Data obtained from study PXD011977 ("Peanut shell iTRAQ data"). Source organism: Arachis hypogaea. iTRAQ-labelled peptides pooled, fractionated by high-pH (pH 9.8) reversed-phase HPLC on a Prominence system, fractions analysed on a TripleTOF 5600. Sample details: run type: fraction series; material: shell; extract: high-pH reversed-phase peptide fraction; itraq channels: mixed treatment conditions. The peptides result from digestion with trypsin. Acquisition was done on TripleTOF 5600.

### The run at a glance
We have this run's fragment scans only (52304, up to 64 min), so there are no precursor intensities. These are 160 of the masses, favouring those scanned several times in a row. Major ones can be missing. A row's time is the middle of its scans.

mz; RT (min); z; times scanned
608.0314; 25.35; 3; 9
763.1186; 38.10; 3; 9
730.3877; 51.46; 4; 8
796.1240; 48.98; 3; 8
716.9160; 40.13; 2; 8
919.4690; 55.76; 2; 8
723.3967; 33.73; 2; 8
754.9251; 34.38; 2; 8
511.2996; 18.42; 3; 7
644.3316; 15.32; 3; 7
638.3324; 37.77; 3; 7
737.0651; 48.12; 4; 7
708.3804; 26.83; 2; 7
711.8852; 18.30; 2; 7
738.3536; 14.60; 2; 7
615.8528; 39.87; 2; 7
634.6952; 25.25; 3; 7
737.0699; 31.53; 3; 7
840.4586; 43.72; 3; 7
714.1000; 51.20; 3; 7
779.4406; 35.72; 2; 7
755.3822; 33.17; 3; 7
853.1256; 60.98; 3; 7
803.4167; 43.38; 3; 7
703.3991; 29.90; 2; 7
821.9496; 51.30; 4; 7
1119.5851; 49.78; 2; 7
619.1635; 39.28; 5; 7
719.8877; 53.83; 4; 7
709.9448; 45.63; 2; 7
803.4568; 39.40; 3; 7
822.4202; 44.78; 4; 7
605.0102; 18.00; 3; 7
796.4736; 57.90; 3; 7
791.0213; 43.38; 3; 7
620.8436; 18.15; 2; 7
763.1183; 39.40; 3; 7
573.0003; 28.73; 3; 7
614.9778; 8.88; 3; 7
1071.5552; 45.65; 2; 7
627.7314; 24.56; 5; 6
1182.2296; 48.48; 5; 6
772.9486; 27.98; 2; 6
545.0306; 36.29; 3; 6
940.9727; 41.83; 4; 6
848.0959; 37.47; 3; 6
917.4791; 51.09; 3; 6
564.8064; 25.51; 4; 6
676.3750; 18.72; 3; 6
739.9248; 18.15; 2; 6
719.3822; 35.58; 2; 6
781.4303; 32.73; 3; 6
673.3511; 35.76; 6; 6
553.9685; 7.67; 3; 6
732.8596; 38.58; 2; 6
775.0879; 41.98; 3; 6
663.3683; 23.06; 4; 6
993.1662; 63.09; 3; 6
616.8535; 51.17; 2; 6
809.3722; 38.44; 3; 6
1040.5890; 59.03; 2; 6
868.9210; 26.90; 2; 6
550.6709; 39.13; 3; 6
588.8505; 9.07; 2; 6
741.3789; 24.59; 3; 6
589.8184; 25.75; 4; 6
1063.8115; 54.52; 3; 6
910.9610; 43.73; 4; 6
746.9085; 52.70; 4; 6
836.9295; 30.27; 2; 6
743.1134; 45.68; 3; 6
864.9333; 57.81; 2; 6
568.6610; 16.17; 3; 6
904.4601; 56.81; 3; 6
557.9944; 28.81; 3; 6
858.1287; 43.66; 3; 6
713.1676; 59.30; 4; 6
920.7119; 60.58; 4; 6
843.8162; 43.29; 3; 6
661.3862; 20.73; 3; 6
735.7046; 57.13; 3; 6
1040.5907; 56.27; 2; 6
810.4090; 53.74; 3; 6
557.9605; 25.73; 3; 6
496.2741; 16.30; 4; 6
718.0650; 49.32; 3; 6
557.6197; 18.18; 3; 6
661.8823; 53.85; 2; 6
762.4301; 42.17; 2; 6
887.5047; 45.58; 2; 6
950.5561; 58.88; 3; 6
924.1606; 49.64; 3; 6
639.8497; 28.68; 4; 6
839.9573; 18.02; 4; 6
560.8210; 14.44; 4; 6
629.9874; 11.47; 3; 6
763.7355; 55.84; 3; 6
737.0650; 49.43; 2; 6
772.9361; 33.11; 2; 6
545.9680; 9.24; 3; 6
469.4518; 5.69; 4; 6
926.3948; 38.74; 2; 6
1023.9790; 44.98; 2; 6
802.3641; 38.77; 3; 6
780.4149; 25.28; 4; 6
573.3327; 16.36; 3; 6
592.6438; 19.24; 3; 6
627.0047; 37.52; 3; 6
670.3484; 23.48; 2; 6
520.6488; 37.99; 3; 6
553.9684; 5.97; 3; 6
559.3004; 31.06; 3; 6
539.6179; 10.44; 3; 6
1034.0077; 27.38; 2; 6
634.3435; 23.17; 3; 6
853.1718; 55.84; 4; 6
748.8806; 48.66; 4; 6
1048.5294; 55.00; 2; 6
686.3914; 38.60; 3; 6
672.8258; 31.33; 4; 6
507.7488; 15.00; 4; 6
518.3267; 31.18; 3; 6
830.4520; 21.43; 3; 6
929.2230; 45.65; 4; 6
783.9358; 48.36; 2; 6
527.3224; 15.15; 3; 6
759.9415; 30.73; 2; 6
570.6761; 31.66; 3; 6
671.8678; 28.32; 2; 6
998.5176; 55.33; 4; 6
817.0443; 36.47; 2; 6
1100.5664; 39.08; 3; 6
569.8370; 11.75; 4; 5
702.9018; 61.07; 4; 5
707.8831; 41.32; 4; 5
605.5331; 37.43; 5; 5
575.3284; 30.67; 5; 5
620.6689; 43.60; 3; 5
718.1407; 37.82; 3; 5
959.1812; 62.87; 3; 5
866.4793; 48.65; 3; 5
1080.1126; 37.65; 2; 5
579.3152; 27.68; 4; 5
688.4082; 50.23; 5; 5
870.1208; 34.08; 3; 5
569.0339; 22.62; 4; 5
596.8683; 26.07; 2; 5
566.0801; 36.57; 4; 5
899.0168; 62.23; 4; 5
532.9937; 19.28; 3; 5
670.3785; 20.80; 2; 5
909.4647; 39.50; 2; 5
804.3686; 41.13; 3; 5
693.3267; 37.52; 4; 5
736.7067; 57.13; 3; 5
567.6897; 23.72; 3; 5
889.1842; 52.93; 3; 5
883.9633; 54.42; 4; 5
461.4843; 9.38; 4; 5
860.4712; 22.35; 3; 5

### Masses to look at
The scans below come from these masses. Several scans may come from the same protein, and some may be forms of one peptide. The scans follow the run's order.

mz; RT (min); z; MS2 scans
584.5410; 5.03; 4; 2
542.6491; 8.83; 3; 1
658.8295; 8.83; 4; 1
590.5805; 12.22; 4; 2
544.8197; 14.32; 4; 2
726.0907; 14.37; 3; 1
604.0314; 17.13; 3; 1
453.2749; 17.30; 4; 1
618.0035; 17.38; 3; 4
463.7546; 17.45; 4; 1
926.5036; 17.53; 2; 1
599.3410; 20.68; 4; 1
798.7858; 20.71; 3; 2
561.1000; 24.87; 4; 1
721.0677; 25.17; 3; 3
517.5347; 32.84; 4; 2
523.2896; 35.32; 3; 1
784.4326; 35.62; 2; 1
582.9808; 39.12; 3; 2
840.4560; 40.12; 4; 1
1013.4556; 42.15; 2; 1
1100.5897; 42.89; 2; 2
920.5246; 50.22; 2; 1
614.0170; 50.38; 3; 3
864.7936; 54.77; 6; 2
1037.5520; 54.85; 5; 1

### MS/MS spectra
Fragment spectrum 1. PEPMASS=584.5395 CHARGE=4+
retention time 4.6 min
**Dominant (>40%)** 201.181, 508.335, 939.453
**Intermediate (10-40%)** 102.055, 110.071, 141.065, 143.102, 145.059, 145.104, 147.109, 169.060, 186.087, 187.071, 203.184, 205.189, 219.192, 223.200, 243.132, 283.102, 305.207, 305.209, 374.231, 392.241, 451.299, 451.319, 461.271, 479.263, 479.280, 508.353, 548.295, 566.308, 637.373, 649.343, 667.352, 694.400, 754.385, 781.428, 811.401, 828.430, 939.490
Peak annotations: 451.32: y(1)+ +K[iTRAQ8plex]; 508.34: y(2)+ +G; 637.37: y(3)+ +E; 694.40: y(4)+ +G; 781.43: y(5)+ +S; 392.24: b(1)+ +[iTRAQ8plex]-S; 479.28: b(2)+ +S; 566.31: b(3)+ +S; 667.35: b(4)+ +T; 754.39: b(5)+ +S; 811.40: b(6)+ +G; 939.45: b(7)+ +Q; 461.27: b(2)-H2O+; 548.30: b(3)-H2O+; 649.34: b(4)-H2O+; 145.06: SG internal; 169.06: EG-H2O internal; 186.09: GQ internal; 187.07: EG internal; 243.13: LE internal; 102.06: imm(E); 305.21: intact tag
Sequence: [iTRAQ8plex]-SSSTSGQLEGNDSSGEGK[iTRAQ8plex] - 0.99

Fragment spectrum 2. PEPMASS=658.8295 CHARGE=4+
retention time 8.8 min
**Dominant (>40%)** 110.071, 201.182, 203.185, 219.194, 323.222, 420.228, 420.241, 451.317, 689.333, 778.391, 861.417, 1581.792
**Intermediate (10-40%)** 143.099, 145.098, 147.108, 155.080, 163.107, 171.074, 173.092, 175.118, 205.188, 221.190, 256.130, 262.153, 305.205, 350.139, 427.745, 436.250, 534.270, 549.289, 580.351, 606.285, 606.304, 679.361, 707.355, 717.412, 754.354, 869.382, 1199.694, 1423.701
Peak annotations: 451.32: y(1)+ +K[iTRAQ8plex]; 580.35: y(2)+ +E; 717.41: y(3)+ +H; 427.75: y(4)++ +H; 1423.70: y(9)+; 1581.79: y(11)+ +SA; 420.24: b(1)+ +[iTRAQ8plex]-D; 549.29: b(2)+ +E; 606.30: b(3)+ +G; 707.36: b(4)+ +T; 778.39: b(5)+ +A; 689.33: b(4)-H2O+; 861.42: b(6)-H2O+; 679.36: a(4)+; 110.07: imm(H)
Sequence: [iTRAQ8plex]-DEGTATATSALEDPDHHEK[iTRAQ8plex] - 0.95

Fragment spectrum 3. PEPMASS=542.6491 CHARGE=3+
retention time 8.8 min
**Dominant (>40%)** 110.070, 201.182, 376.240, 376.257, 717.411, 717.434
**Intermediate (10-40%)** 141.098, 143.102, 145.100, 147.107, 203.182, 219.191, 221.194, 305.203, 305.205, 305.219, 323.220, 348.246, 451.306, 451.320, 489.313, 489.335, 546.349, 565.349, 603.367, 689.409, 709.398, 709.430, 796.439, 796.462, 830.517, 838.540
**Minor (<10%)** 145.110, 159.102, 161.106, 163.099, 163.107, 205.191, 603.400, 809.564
Peak annotations: 451.32: y(1)+ +K[iTRAQ8plex]; 796.44: y(5)+; 376.26: b(1)+ +[iTRAQ8plex]-A; 489.34: b(2)+ +L; 546.35: b(3)+ +G; 603.37: b(4)+ +G; 717.41: b(5)+ +N; 830.52: b(6)+ +I
Sequence: [iTRAQ8plex]-ALGGNISGSNK[iTRAQ8plex] - 0.99

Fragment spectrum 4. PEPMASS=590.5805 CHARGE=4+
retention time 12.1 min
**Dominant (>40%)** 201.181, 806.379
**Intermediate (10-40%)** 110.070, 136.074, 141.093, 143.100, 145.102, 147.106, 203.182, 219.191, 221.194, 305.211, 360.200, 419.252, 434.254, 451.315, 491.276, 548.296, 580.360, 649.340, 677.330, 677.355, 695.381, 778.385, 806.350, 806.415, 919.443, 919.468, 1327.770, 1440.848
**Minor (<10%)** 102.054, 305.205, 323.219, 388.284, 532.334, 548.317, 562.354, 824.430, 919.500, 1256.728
Peak annotations: 451.32: y(1)+ +K[iTRAQ8plex]; 580.36: y(2)+ +E; 695.38: y(3)+ +D; 824.43: y(4)+ +E; 1256.73: y(5)+ +K[iTRAQ8plex]; 1327.77: y(6)+ +A; 1440.85: y(7)+ +I; 434.25: b(1)+ +[iTRAQ8plex]-E; 491.28: b(2)+ +G; 548.30: b(3)+ +G; 677.33: b(4)+ +E; 806.38: b(5)+ +E; 919.47: b(6)+ +I; 562.35: y(2)-H2O+; 806.42: y(4)-H2O+; 649.34: a(4)+; 778.39: a(5)+; 102.05: imm(E); 305.21: intact tag
Sequence: [iTRAQ8plex]-EGGEEIIAK[iTRAQ8plex]EDEK[iTRAQ8plex] - 0.99

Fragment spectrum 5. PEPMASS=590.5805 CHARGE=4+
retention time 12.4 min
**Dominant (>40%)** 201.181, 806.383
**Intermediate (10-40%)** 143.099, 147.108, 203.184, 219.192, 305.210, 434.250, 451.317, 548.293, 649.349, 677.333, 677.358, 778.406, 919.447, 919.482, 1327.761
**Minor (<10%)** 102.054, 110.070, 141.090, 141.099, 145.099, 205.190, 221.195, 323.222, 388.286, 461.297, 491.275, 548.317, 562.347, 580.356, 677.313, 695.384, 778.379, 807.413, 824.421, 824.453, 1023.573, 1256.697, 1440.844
Same precursor as scan 4 and at about the same time. The peaks in common include that scan's b(5)+, b(6)+, y(1)+, y(2)+, y(3)+, y(4)+, y(6)+ and y(7)+.
Peak annotations: 451.32: y(1)+ +K[iTRAQ8plex]; 580.36: y(2)+ +E; 695.38: y(3)+ +D; 824.42: y(4)+ +E; 1327.76: y(6)+ +AK[iTRAQ8plex]; 1440.84: y(7)+ +I; 434.25: b(1)+ +[iTRAQ8plex]-E; 491.28: b(2)+ +G; 548.29: b(3)+ +G; 677.33: b(4)+ +E; 806.38: b(5)+ +E; 919.48: b(6)+ +I; 562.35: y(2)-H2O+; 807.41: y(4)-NH3+; 824.45: b(10)-NH3++; 778.38: a(5)+; 102.05: imm(E); 305.21: intact tag
Sequence: [iTRAQ8plex]-EGGEEIIAK[iTRAQ8plex]EDEK[iTRAQ8plex] - 0.99

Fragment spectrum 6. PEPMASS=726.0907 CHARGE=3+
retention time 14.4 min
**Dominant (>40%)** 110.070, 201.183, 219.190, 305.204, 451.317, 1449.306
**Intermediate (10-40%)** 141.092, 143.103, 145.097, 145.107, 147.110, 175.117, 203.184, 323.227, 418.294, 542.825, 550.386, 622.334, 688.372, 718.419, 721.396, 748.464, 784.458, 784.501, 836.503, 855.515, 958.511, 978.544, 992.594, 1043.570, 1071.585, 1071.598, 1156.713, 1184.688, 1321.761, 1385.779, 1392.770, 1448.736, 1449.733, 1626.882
Peak annotations: 451.32: y(1)+ +K[iTRAQ8plex]; 550.39: y(2)+ +V; 784.50: y(4)+ +AY; 855.52: y(5)+ +A; 992.59: y(6)+ +H; 958.51: b(6)+; 1071.60: b(7)+ +L; 1184.69: b(8)+ +I; 1321.76: b(9)+ +H; 1392.77: b(10)+ +A; 1626.88: b(12)+ +AY; 688.37: b(10)-NH3++; 110.07: imm(H)
Sequence: [iTRAQ8plex]-REEAAPLIHAAYVK[iTRAQ8plex] - 0.99

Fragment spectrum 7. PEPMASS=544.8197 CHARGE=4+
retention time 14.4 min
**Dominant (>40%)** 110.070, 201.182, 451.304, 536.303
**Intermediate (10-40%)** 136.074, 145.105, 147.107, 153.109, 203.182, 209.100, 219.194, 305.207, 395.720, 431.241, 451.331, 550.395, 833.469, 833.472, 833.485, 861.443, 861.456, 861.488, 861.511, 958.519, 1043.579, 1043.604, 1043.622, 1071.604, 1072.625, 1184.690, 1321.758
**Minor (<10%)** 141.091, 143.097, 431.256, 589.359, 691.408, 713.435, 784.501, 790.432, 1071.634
Same neutral mass as scan 6, in a different charge state and at about the same time. The peaks in common include scan 6's b(6)+, b(7)+, b(8)+, b(9)+, y(2)+ and y(4)+.
Peak annotations: 550.40: y(2)+ +VK[iTRAQ8plex]; 784.50: y(4)+ +AY; 790.43: b(4)+; 395.72: b(4)++; 861.49: b(5)+ +A; 431.24: b(5)++; 958.52: b(6)+ +P; 1071.60: b(7)+ +L; 536.30: b(7)++; 1184.69: b(8)+ +I; 1321.76: b(9)+ +H; 691.41: a(3)+; 833.47: a(5)+; 110.07: imm(H); 136.07: imm(Y)
Sequence: [iTRAQ8plex]-REEAAPLIHAAYVK[iTRAQ8plex] - 0.99

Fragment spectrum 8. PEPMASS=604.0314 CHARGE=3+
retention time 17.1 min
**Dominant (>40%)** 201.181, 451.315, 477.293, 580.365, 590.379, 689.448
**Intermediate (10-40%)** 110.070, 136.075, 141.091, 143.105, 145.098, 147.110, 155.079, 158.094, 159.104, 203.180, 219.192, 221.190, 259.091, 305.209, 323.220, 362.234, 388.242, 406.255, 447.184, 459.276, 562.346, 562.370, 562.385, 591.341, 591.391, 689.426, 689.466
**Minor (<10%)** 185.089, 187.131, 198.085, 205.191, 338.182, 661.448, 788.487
Peak annotations: 451.32: y(1)+ +K[iTRAQ8plex]; 580.37: y(2)+ +E; 406.26: b(1)+ +[iTRAQ8plex]-T; 477.29: b(2)+ +A; 590.38: b(3)+ +I; 689.45: b(4)+ +V; 562.35: y(2)-H2O+; 459.28: b(2)-H2O+; 562.39: a(3)+; 661.45: a(4)+; 305.21: intact tag
Sequence: [iTRAQ8plex]-TAIVVGGTNIEK[iTRAQ8plex] - 0.99

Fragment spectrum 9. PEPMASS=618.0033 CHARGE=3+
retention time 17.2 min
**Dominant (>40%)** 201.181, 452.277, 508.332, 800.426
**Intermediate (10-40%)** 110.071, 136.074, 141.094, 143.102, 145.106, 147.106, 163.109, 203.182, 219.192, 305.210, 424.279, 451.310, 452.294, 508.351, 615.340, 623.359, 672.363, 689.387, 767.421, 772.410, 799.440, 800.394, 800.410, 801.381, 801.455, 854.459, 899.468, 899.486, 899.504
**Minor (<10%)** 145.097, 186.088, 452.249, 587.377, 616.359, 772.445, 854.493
Peak annotations: 451.31: y(1)+ +K[iTRAQ8plex]; 508.33: y(2)+ +G; 623.36: y(3)+ +D; 767.42: y(5)+ +GS; 854.46: y(6)+ +S; 452.28: b(1)+ +[iTRAQ8plex]-F; 615.34: b(2)+ +Y; 672.36: b(3)+ +G; 800.43: b(4)+ +Q; 899.49: b(5)+ +V; 424.28: a(1)+; 186.09: GQ internal; 136.07: imm(Y); 305.21: intact tag
Sequence: [iTRAQ8plex]-FYGQVVSGSDGK[iTRAQ8plex] - 0.99

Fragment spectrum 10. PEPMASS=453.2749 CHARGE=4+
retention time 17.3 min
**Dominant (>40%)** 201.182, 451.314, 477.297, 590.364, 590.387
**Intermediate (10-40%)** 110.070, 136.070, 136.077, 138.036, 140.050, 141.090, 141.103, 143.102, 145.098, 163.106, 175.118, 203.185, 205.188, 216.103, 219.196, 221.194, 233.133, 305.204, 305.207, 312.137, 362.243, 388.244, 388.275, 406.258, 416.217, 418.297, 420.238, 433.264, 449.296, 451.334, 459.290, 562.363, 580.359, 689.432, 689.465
The same neutral mass as scan 8, at another charge and at about the same time. Shared peaks include that scan's b(1)+, b(2)+, b(3)+, y(1)+ and y(2)+.
Peak annotations: 451.31: y(1)+ +K[iTRAQ8plex]; 580.36: y(2)+ +E; 406.26: b(1)+ +[iTRAQ8plex]-T; 477.30: b(2)+ +A; 590.39: b(3)+ +I; 459.29: b(2)-H2O+; 449.30: a(2)+
Sequence: [iTRAQ8plex]-TAIVVGGTNIEK[iTRAQ8plex] - 0.90

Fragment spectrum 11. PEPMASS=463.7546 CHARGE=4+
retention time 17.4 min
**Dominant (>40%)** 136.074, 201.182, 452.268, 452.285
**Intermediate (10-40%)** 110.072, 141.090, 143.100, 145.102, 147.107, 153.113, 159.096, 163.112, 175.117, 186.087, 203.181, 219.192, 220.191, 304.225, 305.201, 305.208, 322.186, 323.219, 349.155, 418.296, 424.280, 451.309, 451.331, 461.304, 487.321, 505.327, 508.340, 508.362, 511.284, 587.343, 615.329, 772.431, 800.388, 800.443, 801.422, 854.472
Peak annotations: 508.34: y(2)+ +GK[iTRAQ8plex]; 452.29: b(1)+ +[iTRAQ8plex]-F; 424.28: a(1)+; 587.34: a(2)+; 136.07: imm(Y)
Sequence: [iTRAQ8plex]-FYGQVVSGSDGK[iTRAQ8plex] - 0.60

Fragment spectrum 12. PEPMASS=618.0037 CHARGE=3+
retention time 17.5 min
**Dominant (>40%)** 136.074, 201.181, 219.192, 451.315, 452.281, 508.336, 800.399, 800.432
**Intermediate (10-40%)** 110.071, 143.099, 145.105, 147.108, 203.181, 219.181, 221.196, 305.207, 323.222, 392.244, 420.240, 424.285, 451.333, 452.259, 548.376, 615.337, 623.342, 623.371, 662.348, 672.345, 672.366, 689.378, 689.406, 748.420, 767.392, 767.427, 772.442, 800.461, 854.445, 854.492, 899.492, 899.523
Same precursor as scan 9 and at about the same time. The peaks in common include that scan's b(3)+, b(4)+, b(5)+, y(1)+, y(2)+, y(3)+, y(5)+ and y(6)+.
Peak annotations: 451.32: y(1)+ +K[iTRAQ8plex]; 508.34: y(2)+ +G; 623.37: y(3)+ +D; 767.43: y(5)+ +GS; 854.45: y(6)+ +S; 452.28: b(1)+ +[iTRAQ8plex]-F; 615.34: b(2)+ +Y; 672.37: b(3)+ +G; 800.43: b(4)+ +Q; 899.49: b(5)+ +V; 424.29: a(1)+; 136.07: imm(Y)
Sequence: [iTRAQ8plex]-FYGQVVSGSDGK[iTRAQ8plex] - 0.99

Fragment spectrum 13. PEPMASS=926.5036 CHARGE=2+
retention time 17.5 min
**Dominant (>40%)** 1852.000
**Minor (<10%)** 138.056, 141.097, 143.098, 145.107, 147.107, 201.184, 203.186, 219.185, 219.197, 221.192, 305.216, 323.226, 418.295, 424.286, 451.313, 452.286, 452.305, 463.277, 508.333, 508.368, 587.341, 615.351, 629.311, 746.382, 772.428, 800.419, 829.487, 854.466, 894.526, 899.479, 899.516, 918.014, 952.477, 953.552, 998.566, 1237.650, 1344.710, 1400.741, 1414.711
Same neutral mass as scan 12, in a different charge state and at about the same time. The peaks in common include scan 12's b(1)+, b(2)+, b(4)+, b(5)+, y(1)+ and y(2)+.
Peak annotations: 451.31: y(1)+ +K[iTRAQ8plex]; 508.33: y(2)+ +G; 854.47: y(6)+; 1237.65: y(10)+; 1400.74: y(11)+ +Y; 452.29: b(1)+ +[iTRAQ8plex]-F; 615.35: b(2)+ +Y; 800.42: b(4)+ +GQ; 899.48: b(5)+ +V; 998.57: b(6)+ +V; 424.29: a(1)+; 587.34: a(2)+; 772.43: a(4)+; 1852.00: prec+
Sequence: [iTRAQ8plex]-FYGQVVSGSDGK[iTRAQ8plex] - 0.99

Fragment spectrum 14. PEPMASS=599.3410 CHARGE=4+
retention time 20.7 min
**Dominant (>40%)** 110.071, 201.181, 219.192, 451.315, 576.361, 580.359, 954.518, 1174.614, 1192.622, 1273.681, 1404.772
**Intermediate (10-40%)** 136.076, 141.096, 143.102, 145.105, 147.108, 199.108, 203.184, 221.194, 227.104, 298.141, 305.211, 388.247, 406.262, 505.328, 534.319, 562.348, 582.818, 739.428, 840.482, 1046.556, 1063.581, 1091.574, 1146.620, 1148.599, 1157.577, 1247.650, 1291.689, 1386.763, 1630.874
Peak annotations: 451.32: y(1)+ +K[iTRAQ8plex]; 580.36: y(2)+ +E; 406.26: b(1)+ +[iTRAQ8plex]-T; 505.33: b(2)+ +V; 576.36: b(3)+ +A; 739.43: b(4)+ +Y; 840.48: b(5)+ +T; 954.52: b(6)+ +N; 1091.57: b(7)+ +H; 1192.62: b(8)+ +T; 1291.69: b(9)+ +V; 1404.77: b(10)+ +L; 1630.87: b(12)+ +PE; 562.35: y(2)-H2O+; 1174.61: b(8)-H2O+; 1273.68: b(9)-H2O+; 1386.76: b(10)-H2O+; 1063.58: a(7)+; 199.11: PE-CO internal; 227.10: PE internal; 298.14: PEA internal; 110.07: imm(H); 136.08: imm(Y); 305.21: intact tag
Sequence: [iTRAQ8plex]-TVAYTNHTVLPEALEK[iTRAQ8plex] - 0.99

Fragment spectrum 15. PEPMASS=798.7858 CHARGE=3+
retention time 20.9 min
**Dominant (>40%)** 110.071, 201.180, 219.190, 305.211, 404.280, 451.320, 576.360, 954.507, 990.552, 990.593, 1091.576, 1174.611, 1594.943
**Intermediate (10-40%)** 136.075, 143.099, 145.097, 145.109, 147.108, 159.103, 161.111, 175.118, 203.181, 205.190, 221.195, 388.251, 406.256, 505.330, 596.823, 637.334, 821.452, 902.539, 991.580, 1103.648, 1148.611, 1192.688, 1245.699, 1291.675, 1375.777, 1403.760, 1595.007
Same neutral mass as scan 14, at another charge and at about the same time. Shared peaks include scan 14's b(1)+, b(2)+, b(3)+, b(6)+, b(7)+, b(9)+ and y(1)+.
Peak annotations: 451.32: y(1)+ +K[iTRAQ8plex]; 990.59: y(6)+; 1103.65: y(7)+ +L; 406.26: b(1)+ +[iTRAQ8plex]-T; 505.33: b(2)+ +V; 576.36: b(3)+ +A; 954.51: b(6)+ +YTN; 1091.58: b(7)+ +H; 596.82: b(8)++ +T; 1291.68: b(9)+ +V; 1174.61: b(8)-H2O+; 637.33: b(9)-H2O++; 110.07: imm(H); 136.08: imm(Y); 305.21: intact tag
Sequence: [iTRAQ8plex]-TVAYTNHTVLPEALEK[iTRAQ8plex] - 0.99

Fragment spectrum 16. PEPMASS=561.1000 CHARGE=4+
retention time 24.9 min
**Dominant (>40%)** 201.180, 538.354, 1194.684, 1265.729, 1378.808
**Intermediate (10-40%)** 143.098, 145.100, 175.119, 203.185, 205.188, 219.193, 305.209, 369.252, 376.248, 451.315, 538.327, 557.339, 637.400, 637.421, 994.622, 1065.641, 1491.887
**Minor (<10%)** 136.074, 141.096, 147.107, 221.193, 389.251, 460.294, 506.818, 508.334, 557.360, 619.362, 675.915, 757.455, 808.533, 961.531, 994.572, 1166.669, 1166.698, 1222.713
Peak annotations: 451.32: y(1)+ +K[iTRAQ8plex]; 538.35: y(2)+ +S; 637.42: y(3)+ +V; 376.25: b(1)+ +[iTRAQ8plex]-A; 994.62: b(4)+ +K[iTRAQ8plex]GE; 1065.64: b(5)+ +A; 1194.68: b(6)+ +E; 1265.73: b(7)+ +A; 1378.81: b(8)+ +I; 1491.89: b(9)+ +L; 1166.70: a(6)+; 305.21: intact tag
Sequence: [iTRAQ8plex]-AK[iTRAQ8plex]GEAEAILLVSK[iTRAQ8plex] - 0.99

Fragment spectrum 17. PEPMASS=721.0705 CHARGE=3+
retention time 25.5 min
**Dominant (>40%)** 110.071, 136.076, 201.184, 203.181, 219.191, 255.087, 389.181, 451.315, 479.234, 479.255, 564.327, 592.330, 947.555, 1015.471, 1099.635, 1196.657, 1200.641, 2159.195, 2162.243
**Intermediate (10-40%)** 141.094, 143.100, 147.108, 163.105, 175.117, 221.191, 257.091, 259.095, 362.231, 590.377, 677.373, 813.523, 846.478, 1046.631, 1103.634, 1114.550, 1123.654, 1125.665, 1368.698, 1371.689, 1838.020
Peak annotations: none made
Sequence: unknown

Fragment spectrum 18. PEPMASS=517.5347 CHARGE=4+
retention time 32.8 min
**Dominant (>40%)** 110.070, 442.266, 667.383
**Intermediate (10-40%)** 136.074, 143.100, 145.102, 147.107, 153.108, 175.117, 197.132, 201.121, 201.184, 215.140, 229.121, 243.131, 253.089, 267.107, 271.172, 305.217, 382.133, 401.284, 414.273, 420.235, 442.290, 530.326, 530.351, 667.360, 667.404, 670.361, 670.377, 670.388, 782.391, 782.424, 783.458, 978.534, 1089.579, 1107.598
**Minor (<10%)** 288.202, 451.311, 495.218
Peak annotations: 175.12: y(1)+ +R; 288.20: y(2)+ +I; 401.28: y(3)+ +L; 530.33: y(4)+ +E; 667.38: y(5)+ +H; 442.27: b(1)+ +[iTRAQ8plex]-H; 271.17: b(2)++ +V; 670.39: b(3)+ +E; 783.46: b(4)+ +I; 978.53: y(8)-CH4SO+; 414.27: a(1)+; 243.13: EI internal; 253.09: DH internal; 267.11: HE internal; 382.13: DHE internal; 495.22: IDHE internal; 110.07: imm(H)
Sequence: [iTRAQ8plex]-HVEIIEM[Oxidation]IDHELIR - 0.99

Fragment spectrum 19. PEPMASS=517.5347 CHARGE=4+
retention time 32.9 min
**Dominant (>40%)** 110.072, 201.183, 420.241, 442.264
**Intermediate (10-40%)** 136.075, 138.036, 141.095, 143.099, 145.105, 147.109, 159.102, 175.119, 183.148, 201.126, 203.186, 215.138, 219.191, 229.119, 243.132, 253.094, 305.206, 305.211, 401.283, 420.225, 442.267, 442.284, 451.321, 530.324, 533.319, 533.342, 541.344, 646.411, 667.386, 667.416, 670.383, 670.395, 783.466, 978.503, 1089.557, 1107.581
Same precursor as scan 18 and at about the same time. Shared peaks include that scan's b(1)+, b(3)+, b(4)+, y(1)+, y(3)+, y(4)+ and y(5)+.
Peak annotations: 175.12: y(1)+ +R; 401.28: y(3)+ +LI; 530.32: y(4)+ +E; 667.39: y(5)+ +H; 442.27: b(1)+ +[iTRAQ8plex]-H; 541.34: b(2)+ +V; 670.38: b(3)+ +E; 783.47: b(4)+ +I; 1107.58: y(9)-CH4SO+; 110.07: imm(H); 305.21: intact tag
Sequence: [iTRAQ8plex]-HVEIIEM[Oxidation]IDHELIR - 0.99

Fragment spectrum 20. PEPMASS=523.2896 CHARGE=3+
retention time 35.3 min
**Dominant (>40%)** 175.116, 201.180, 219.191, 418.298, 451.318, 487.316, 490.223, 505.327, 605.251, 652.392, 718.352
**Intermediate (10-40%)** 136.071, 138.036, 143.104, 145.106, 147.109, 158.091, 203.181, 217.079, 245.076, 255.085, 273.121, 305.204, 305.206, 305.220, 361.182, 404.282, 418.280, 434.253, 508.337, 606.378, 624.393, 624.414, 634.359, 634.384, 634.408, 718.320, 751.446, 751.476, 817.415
Peak annotations: 175.12: y(1)+ +R; 361.18: y(3)+ +AD; 490.22: y(4)+ +E; 605.25: y(5)+ +D; 817.42: y(7)+ +VL; 418.30: b(1)+ +[iTRAQ8plex]-I; 505.33: b(2)+ +S; 652.39: b(3)+ +F; 751.48: b(4)+ +V; 158.09: y(1)-NH3+; 273.12: y(2)-NH3+; 487.32: b(2)-H2O+; 634.38: b(3)-H2O+; 624.39: a(3)+; 217.08: DE-CO internal; 245.08: DE internal
Sequence: [iTRAQ8plex]-ISFVVLDEADR - 0.99

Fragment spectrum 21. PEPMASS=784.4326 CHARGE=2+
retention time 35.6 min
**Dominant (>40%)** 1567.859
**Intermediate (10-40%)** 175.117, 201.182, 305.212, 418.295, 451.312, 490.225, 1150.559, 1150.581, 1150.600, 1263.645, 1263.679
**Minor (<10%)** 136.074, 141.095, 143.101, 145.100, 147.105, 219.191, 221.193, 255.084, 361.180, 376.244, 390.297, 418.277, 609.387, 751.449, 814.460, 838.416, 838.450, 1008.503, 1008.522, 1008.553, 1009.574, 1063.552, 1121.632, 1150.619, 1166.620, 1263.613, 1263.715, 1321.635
Same neutral mass as scan 20, in a different charge state and at about the same time. Shared peaks include that scan's b(1)+, y(1)+, y(3)+ and y(4)+.
Peak annotations: 175.12: y(1)+ +R; 361.18: y(3)+ +AD; 490.23: y(4)+ +E; 1063.55: y(9)+; 1150.58: y(10)+ +S; 418.30: b(1)+ +[iTRAQ8plex]-I; 390.30: a(1)+; 1567.86: prec+; 305.21: intact tag
Sequence: [iTRAQ8plex]-ISFVVLDEADR - 0.99

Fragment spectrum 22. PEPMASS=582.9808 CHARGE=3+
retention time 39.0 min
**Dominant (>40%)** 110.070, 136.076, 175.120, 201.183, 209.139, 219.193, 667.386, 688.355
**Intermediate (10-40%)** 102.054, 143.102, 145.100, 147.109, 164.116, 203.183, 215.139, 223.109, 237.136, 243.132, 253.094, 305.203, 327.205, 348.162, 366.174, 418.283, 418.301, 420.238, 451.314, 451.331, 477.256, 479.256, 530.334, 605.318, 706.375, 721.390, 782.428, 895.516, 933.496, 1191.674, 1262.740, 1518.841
Compared with scan 18, this peptide measures about 320.19 Da lighter. Shared peaks include that scan's y(1)+, y(4)+ and y(5)+.
Peak annotations: 175.12: y(1)+ +R; 530.33: y(4)+ +ELI; 667.39: y(5)+ +H; 782.43: y(6)+ +D; 895.52: y(7)+ +I; 237.14: b(2)+ +HV; 366.17: b(3)+ +E; 479.26: b(4)+ +I; 721.39: b(6)+ +IE; 348.16: b(3)-H2O+; 209.14: a(2)+; 102.05: imm(E); 110.07: imm(H)
Sequence: HVEIIEMIDHELIR - 0.99

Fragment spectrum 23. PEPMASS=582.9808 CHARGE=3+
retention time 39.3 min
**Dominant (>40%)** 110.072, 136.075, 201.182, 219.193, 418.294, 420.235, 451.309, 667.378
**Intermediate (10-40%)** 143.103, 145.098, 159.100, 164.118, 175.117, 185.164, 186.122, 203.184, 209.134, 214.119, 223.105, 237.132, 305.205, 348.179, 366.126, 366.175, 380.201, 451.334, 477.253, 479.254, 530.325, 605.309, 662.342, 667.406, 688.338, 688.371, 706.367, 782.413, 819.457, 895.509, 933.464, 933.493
Same precursor as scan 22 and at about the same time. Recurring here: scan 22's b(2)+, b(3)+, b(4)+, y(1)+, y(4)+, y(5)+, y(6)+ and y(7)+.
Peak annotations: 175.12: y(1)+ +R; 530.33: y(4)+ +ELI; 667.38: y(5)+ +H; 782.41: y(6)+ +D; 895.51: y(7)+ +I; 237.13: b(2)+ +HV; 366.18: b(3)+ +E; 479.25: b(4)+ +I; 209.13: a(2)+; 110.07: imm(H)
Sequence: HVEIIEMIDHELIR - 0.99

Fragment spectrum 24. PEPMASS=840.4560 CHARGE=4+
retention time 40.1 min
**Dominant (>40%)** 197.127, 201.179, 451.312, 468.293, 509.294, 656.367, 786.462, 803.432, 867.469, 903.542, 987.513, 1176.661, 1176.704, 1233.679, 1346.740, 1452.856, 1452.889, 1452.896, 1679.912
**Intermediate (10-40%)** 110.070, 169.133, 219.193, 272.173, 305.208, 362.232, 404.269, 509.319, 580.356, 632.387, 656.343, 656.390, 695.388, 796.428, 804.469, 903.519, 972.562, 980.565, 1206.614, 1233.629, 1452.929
Peak annotations: 272.17: y(2)+ +PR; 468.29: y(4)+ +PV; 1452.89: y(10)+; 362.23: b(1)+ +[iTRAQ8plex]-G; 509.29: b(2)+ +F; 656.37: b(3)+ +F; 803.43: b(4)+ +F; 1206.61: b(9)+; 786.46: y(11)-H2O++; 987.51: b(6)-H2O+; 1679.91: prec++; 110.07: imm(H)
Sequence: [iTRAQ8plex]-GFFFTTSGGLSSFEHPLNEVK[iTRAQ8plex]PVPR - 0.90

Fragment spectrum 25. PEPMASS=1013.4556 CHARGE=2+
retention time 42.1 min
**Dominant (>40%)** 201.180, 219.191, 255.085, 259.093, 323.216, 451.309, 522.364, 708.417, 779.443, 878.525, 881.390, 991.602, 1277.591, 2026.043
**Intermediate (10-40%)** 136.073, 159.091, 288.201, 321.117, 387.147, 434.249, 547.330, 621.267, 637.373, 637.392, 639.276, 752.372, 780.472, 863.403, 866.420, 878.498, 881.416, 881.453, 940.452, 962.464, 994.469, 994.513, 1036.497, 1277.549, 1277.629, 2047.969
Peak annotations: 321.12: y(3)+ +MGN; 863.40: b(5)+; 962.46: b(6)+ +V; 1277.59: b(9)+ +AED; 159.09: imm(W)
Sequence: [iTRAQ8plex]-DGQEEVAEDWLEMGN - 0.50

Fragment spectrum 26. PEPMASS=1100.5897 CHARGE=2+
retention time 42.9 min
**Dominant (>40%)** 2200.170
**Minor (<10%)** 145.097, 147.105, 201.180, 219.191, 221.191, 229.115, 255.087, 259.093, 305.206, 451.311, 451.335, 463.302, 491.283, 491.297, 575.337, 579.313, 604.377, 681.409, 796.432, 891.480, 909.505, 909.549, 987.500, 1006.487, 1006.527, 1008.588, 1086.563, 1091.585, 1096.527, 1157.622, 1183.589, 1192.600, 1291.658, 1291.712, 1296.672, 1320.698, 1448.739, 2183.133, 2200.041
Peak annotations: 451.31: y(1)+ +K[iTRAQ8plex]; 909.51: y(5)+; 1008.59: y(6)+ +V; 491.30: b(1)+ +[iTRAQ8plex]-W; 604.38: b(2)+ +I; 891.48: b(5)+ +GTE; 1006.53: b(6)+ +D; 1192.60: b(7)+ +W; 1291.66: b(8)+ +V; 463.30: a(1)+; 1091.59: prec-H2O++; 2200.17: prec+
Sequence: [iTRAQ8plex]-WIGTEDWVTDIEK[iTRAQ8plex] - 0.50; [iTRAQ8plex]-WIGTEDWVTDLEK[iTRAQ8plex] - 0.50
Leucine and isoleucine cannot be told apart here.

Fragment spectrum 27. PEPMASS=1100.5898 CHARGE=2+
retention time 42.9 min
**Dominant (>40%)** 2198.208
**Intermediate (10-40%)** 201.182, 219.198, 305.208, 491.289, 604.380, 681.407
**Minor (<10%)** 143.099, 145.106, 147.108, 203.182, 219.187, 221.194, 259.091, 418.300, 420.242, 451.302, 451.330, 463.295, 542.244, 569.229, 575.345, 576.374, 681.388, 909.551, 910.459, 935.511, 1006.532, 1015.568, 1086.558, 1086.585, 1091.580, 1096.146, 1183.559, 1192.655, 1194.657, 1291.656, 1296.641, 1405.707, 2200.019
Peak annotations: 1194.66: y(7)+; 491.29: b(1)+ +[iTRAQ8plex]-W; 604.38: b(2)+ +I; 1006.53: b(6)+; 1291.66: b(8)+ +WV; 463.30: a(1)+; 576.37: a(2)+; 1091.58: prec-H2O++
Sequence: [iTRAQ8plex]-WIGTEDWVTDIEK[iTRAQ8plex] - 0.40; [iTRAQ8plex]-WIGTEDWVTDLEK[iTRAQ8plex] - 0.40; [iTRAQ8plex]-WIGTEDWVLNTEK[iTRAQ8plex] selected as M+1 - 0.10

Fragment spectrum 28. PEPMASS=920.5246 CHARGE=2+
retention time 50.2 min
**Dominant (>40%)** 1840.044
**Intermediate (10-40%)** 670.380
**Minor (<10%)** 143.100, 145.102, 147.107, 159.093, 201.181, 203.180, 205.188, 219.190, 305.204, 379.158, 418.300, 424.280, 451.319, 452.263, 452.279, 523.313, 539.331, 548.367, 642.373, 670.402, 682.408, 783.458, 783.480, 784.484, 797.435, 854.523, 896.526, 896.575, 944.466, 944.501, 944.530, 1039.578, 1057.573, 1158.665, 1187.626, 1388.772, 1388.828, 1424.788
Peak annotations: 451.32: y(1)+ +K[iTRAQ8plex]; 682.41: y(4)+ +SGS; 797.44: y(5)+ +D; 944.50: y(6)+ +F; 1057.57: y(7)+ +L; 1388.77: y(10)+ +AFI; 452.28: b(1)+ +[iTRAQ8plex]-F; 523.31: b(2)+ +A; 670.38: b(3)+ +F; 783.48: b(4)+ +I; 1158.67: b(7)+ +LFD; 1039.58: y(7)-H2O+; 424.28: a(1)+; 1840.04: prec+
Sequence: [iTRAQ8plex]-FAFILFDSGSK[iTRAQ8plex] - 0.99

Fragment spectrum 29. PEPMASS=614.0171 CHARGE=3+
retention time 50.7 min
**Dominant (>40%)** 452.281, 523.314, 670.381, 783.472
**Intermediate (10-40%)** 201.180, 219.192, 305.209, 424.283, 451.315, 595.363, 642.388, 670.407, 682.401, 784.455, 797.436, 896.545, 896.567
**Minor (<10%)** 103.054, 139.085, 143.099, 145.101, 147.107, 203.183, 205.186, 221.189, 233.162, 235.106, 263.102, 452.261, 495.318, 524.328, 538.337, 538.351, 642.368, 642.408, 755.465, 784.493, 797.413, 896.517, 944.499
Same neutral mass as scan 28, in a different charge state and at about the same time. The peaks in common include scan 28's b(1)+, b(2)+, b(3)+, b(4)+, y(1)+, y(4)+, y(5)+ and y(6)+.
Peak annotations: 451.32: y(1)+ +K[iTRAQ8plex]; 538.35: y(2)+ +S; 595.36: y(3)+ +G; 682.40: y(4)+ +S; 797.44: y(5)+ +D; 944.50: y(6)+ +F; 452.28: b(1)+ +[iTRAQ8plex]-F; 523.31: b(2)+ +A; 670.38: b(3)+ +F; 783.47: b(4)+ +I; 896.55: b(5)+ +L; 424.28: a(1)+; 495.32: a(2)+; 642.39: a(3)+; 235.11: FD-CO internal; 263.10: FD internal; 305.21: intact tag
Sequence: [iTRAQ8plex]-FAFILFDSGSK[iTRAQ8plex] - 0.99

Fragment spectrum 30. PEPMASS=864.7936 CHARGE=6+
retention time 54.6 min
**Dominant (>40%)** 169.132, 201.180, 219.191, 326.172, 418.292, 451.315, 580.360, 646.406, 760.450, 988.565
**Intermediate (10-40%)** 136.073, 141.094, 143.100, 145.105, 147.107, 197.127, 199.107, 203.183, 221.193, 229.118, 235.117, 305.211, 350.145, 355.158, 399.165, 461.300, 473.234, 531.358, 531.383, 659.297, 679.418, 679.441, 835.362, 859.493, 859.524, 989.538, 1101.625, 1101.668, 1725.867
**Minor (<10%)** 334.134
Peak annotations: 451.32: y(1)+ +K[iTRAQ8plex]; 580.36: y(2)+ +E; 679.42: y(3)+ +V; 418.29: b(1)+ +[iTRAQ8plex]-I; 531.38: b(2)+ +L; 646.41: b(3)+ +D; 760.45: b(4)+ +N; 859.52: b(5)+ +V; 988.57: b(6)+ +E; 1101.63: b(7)+ +L; 169.13: PV-CO internal; 197.13: PV internal; 229.12: LD internal; 235.12: PH internal; 326.17: PVE internal; 350.15: PHD internal; 355.16: PEQ internal; 305.21: intact tag
Sequence: [iTRAQ8plex]-ILDNVELPVEFADVLVK[iTRAQ8plex]PDETIEPHDELENPEQEVEK[iTRAQ8plex] - 0.90

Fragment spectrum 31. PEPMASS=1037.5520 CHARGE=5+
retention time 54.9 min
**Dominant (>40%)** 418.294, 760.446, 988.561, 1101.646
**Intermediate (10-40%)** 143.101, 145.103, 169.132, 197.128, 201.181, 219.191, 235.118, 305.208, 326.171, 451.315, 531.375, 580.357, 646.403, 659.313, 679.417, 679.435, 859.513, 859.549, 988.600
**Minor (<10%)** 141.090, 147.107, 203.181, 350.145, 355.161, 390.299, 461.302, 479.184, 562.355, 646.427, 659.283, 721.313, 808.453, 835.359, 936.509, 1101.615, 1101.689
Same neutral mass as scan 30, in a different charge state and at about the same time. The peaks in common include scan 30's b(2)+, b(3)+, b(4)+, b(5)+, b(6)+, b(7)+, y(1)+ and y(2)+.
Peak annotations: 451.32: y(1)+ +K[iTRAQ8plex]; 580.36: y(2)+ +E; 418.29: b(1)+ +[iTRAQ8plex]-I; 531.38: b(2)+ +L; 646.40: b(3)+ +D; 760.45: b(4)+ +N; 859.51: b(5)+ +V; 988.56: b(6)+ +E; 1101.65: b(7)+ +L; 390.30: a(1)+; 169.13: PV-CO internal; 197.13: PV internal; 235.12: PH internal; 326.17: PVE internal; 350.15: PHD internal; 355.16: PEQ internal; 479.18: EPHD internal; 721.31: PHDELE internal; 305.21: intact tag
Sequence: [iTRAQ8plex]-ILDNVELPVEFADVLVK[iTRAQ8plex]PDETIEPHDELENPEQEVEK[iTRAQ8plex] - 0.90

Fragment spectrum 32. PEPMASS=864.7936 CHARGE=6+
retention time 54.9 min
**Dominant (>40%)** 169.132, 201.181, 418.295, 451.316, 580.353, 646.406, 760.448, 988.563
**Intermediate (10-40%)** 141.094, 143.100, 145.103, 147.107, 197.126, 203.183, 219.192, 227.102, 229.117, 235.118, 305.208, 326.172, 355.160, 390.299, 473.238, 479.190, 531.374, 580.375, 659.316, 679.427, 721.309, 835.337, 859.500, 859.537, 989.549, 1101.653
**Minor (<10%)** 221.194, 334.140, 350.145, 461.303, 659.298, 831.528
The same precursor as scan 30 and at about the same time. Shared peaks include scan 30's b(1)+, b(2)+, b(3)+, b(4)+, b(6)+, y(1)+, y(2)+ and y(3)+.
Peak annotations: 451.32: y(1)+ +K[iTRAQ8plex]; 580.35: y(2)+ +E; 679.43: y(3)+ +V; 418.30: b(1)+ +[iTRAQ8plex]-I; 531.37: b(2)+ +L; 646.41: b(3)+ +D; 760.45: b(4)+ +N; 988.56: b(6)+ +VE; 1101.65: b(7)+ +L; 390.30: a(1)+; 169.13: PV-CO internal; 197.13: PV internal; 227.10: EP internal; 229.12: LD internal; 235.12: PH internal; 326.17: PVE internal; 334.14: FAD internal; 350.15: PHD internal; 355.16: PEQ internal; 473.24: PVEF internal; 479.19: EPHD internal; 659.30: PVEFAD internal; 721.31: PHDELE internal
Sequence: [iTRAQ8plex]-ILDNVELPVEFADVLVK[iTRAQ8plex]PDETIEPHDELENPEQEVEK[iTRAQ8plex] - 0.90

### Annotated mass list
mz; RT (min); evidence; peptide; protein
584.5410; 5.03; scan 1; [iTRAQ8plex]-SSSTSGQLEGNDSSGEGK[iTRAQ8plex]; Band 7 domain-containing protein (A0A445ABT8)
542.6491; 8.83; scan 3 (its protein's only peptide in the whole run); [iTRAQ8plex]-ALGGNISGSNK[iTRAQ8plex]; DJ-1/PfpI domain-containing protein (A0A445DQ50) (rests on one peptide)
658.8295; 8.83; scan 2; [iTRAQ8plex]-DEGTATATSALEDPDHHEK[iTRAQ8plex]; Band 7 domain-containing protein (A0A445ABT8)
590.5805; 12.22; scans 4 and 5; [iTRAQ8plex]-EGGEEIIAK[iTRAQ8plex]EDEK[iTRAQ8plex]; Alpha-1,4 glucan phosphorylase (A0A445B2U3)
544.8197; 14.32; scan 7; [iTRAQ8plex]-REEAAPLIHAAYVK[iTRAQ8plex]; Eukaryotic translation initiation factor 3 subunit A (A0A444YMJ1)
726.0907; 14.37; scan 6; [iTRAQ8plex]-REEAAPLIHAAYVK[iTRAQ8plex]; Eukaryotic translation initiation factor 3 subunit A (A0A444YMJ1)
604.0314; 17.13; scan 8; [iTRAQ8plex]-TAIVVGGTNIEK[iTRAQ8plex]; RNA helicase (A0A445EVK0)
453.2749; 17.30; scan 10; [iTRAQ8plex]-TAIVVGGTNIEK[iTRAQ8plex]; RNA helicase (A0A445EVK0)
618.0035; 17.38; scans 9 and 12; [iTRAQ8plex]-FYGQVVSGSDGK[iTRAQ8plex]; Alpha-1,4 glucan phosphorylase (A0A445B2U3)
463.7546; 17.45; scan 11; [iTRAQ8plex]-FYGQVVSGSDGK[iTRAQ8plex] (uncertain); Alpha-1,4 glucan phosphorylase (A0A445B2U3), if the peptide is right
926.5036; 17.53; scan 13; [iTRAQ8plex]-FYGQVVSGSDGK[iTRAQ8plex]; Alpha-1,4 glucan phosphorylase (A0A445B2U3)
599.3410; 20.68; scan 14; [iTRAQ8plex]-TVAYTNHTVLPEALEK[iTRAQ8plex]; Alpha-1,4 glucan phosphorylase (A0A445B2U3)
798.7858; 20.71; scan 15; [iTRAQ8plex]-TVAYTNHTVLPEALEK[iTRAQ8plex]; Alpha-1,4 glucan phosphorylase (A0A445B2U3)
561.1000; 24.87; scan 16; [iTRAQ8plex]-AK[iTRAQ8plex]GEAEAILLVSK[iTRAQ8plex]; a variant or close relative of Band 7 domain-containing protein (A0A445ABT8)
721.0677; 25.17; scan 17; unassigned; -
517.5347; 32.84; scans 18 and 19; [iTRAQ8plex]-HVEIIEM[Oxidation]IDHELIR; Alpha-1,4 glucan phosphorylase (A0A445B2U3)
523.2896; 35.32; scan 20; [iTRAQ8plex]-ISFVVLDEADR; RNA helicase (A0A445EVK0)
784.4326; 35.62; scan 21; [iTRAQ8plex]-ISFVVLDEADR; RNA helicase (A0A445EVK0)
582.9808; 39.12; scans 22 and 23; HVEIIEMIDHELIR; Alpha-1,4 glucan phosphorylase (A0A445B2U3)
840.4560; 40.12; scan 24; [iTRAQ8plex]-GFFFTTSGGLSSFEHPLNEVK[iTRAQ8plex]PVPR; Stem-specific protein (A0A444XX06)
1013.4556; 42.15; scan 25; [iTRAQ8plex]-DGQEEVAEDWLEMGN (uncertain); Alpha-1,4 glucan phosphorylase (A0A445B2U3), if the peptide is right
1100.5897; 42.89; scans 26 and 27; [iTRAQ8plex]-WIGTEDWVTDIEK[iTRAQ8plex] (I or L uncertain); a variant or close relative of Alpha-1,4 glucan phosphorylase (A0A445B2U3)
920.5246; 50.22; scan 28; [iTRAQ8plex]-FAFILFDSGSK[iTRAQ8plex]; Stem-specific protein (A0A444XX06)
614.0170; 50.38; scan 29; [iTRAQ8plex]-FAFILFDSGSK[iTRAQ8plex]; Stem-specific protein (A0A444XX06)
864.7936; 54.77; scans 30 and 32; [iTRAQ8plex]-ILDNVELPVEFADVLVK[iTRAQ8plex]PDETIEPHDELENPEQEVEK[iTRAQ8plex]; Alpha-1,4 glucan phosphorylase (A0A445B2U3)
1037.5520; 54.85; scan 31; [iTRAQ8plex]-ILDNVELPVEFADVLVK[iTRAQ8plex]PDETIEPHDELENPEQEVEK[iTRAQ8plex]; Alpha-1,4 glucan phosphorylase (A0A445B2U3)

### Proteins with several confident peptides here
- Scans 1, 2 and 16: 3 peptides of Band 7 domain-containing protein (Ahy_B02g057434, A0A445ABT8) or of its close relatives.
- Scans 4, 5, 9, 12, 13, 14, 15, 18, 19, 22, 23, 26, 30, 31 and 32: 6 peptides of Alpha-1,4 glucan phosphorylase (Ahy_A10g047551, A0A445B2U3) or of its close relatives. Scans 11, 25 and 27 may belong here too.
- Scans 8, 10, 20 and 21: 2 peptides of RNA helicase (Ahy_A01g004232, A0A445EVK0). These scans cover residues 256-267 and 300-310 of its 596 residues.
- Scans 24, 28 and 29: 2 peptides of Stem-specific protein (Ahy_B09g100169, A0A444XX06). These scans cover residues 131-141 and 188-212 of its 249 residues.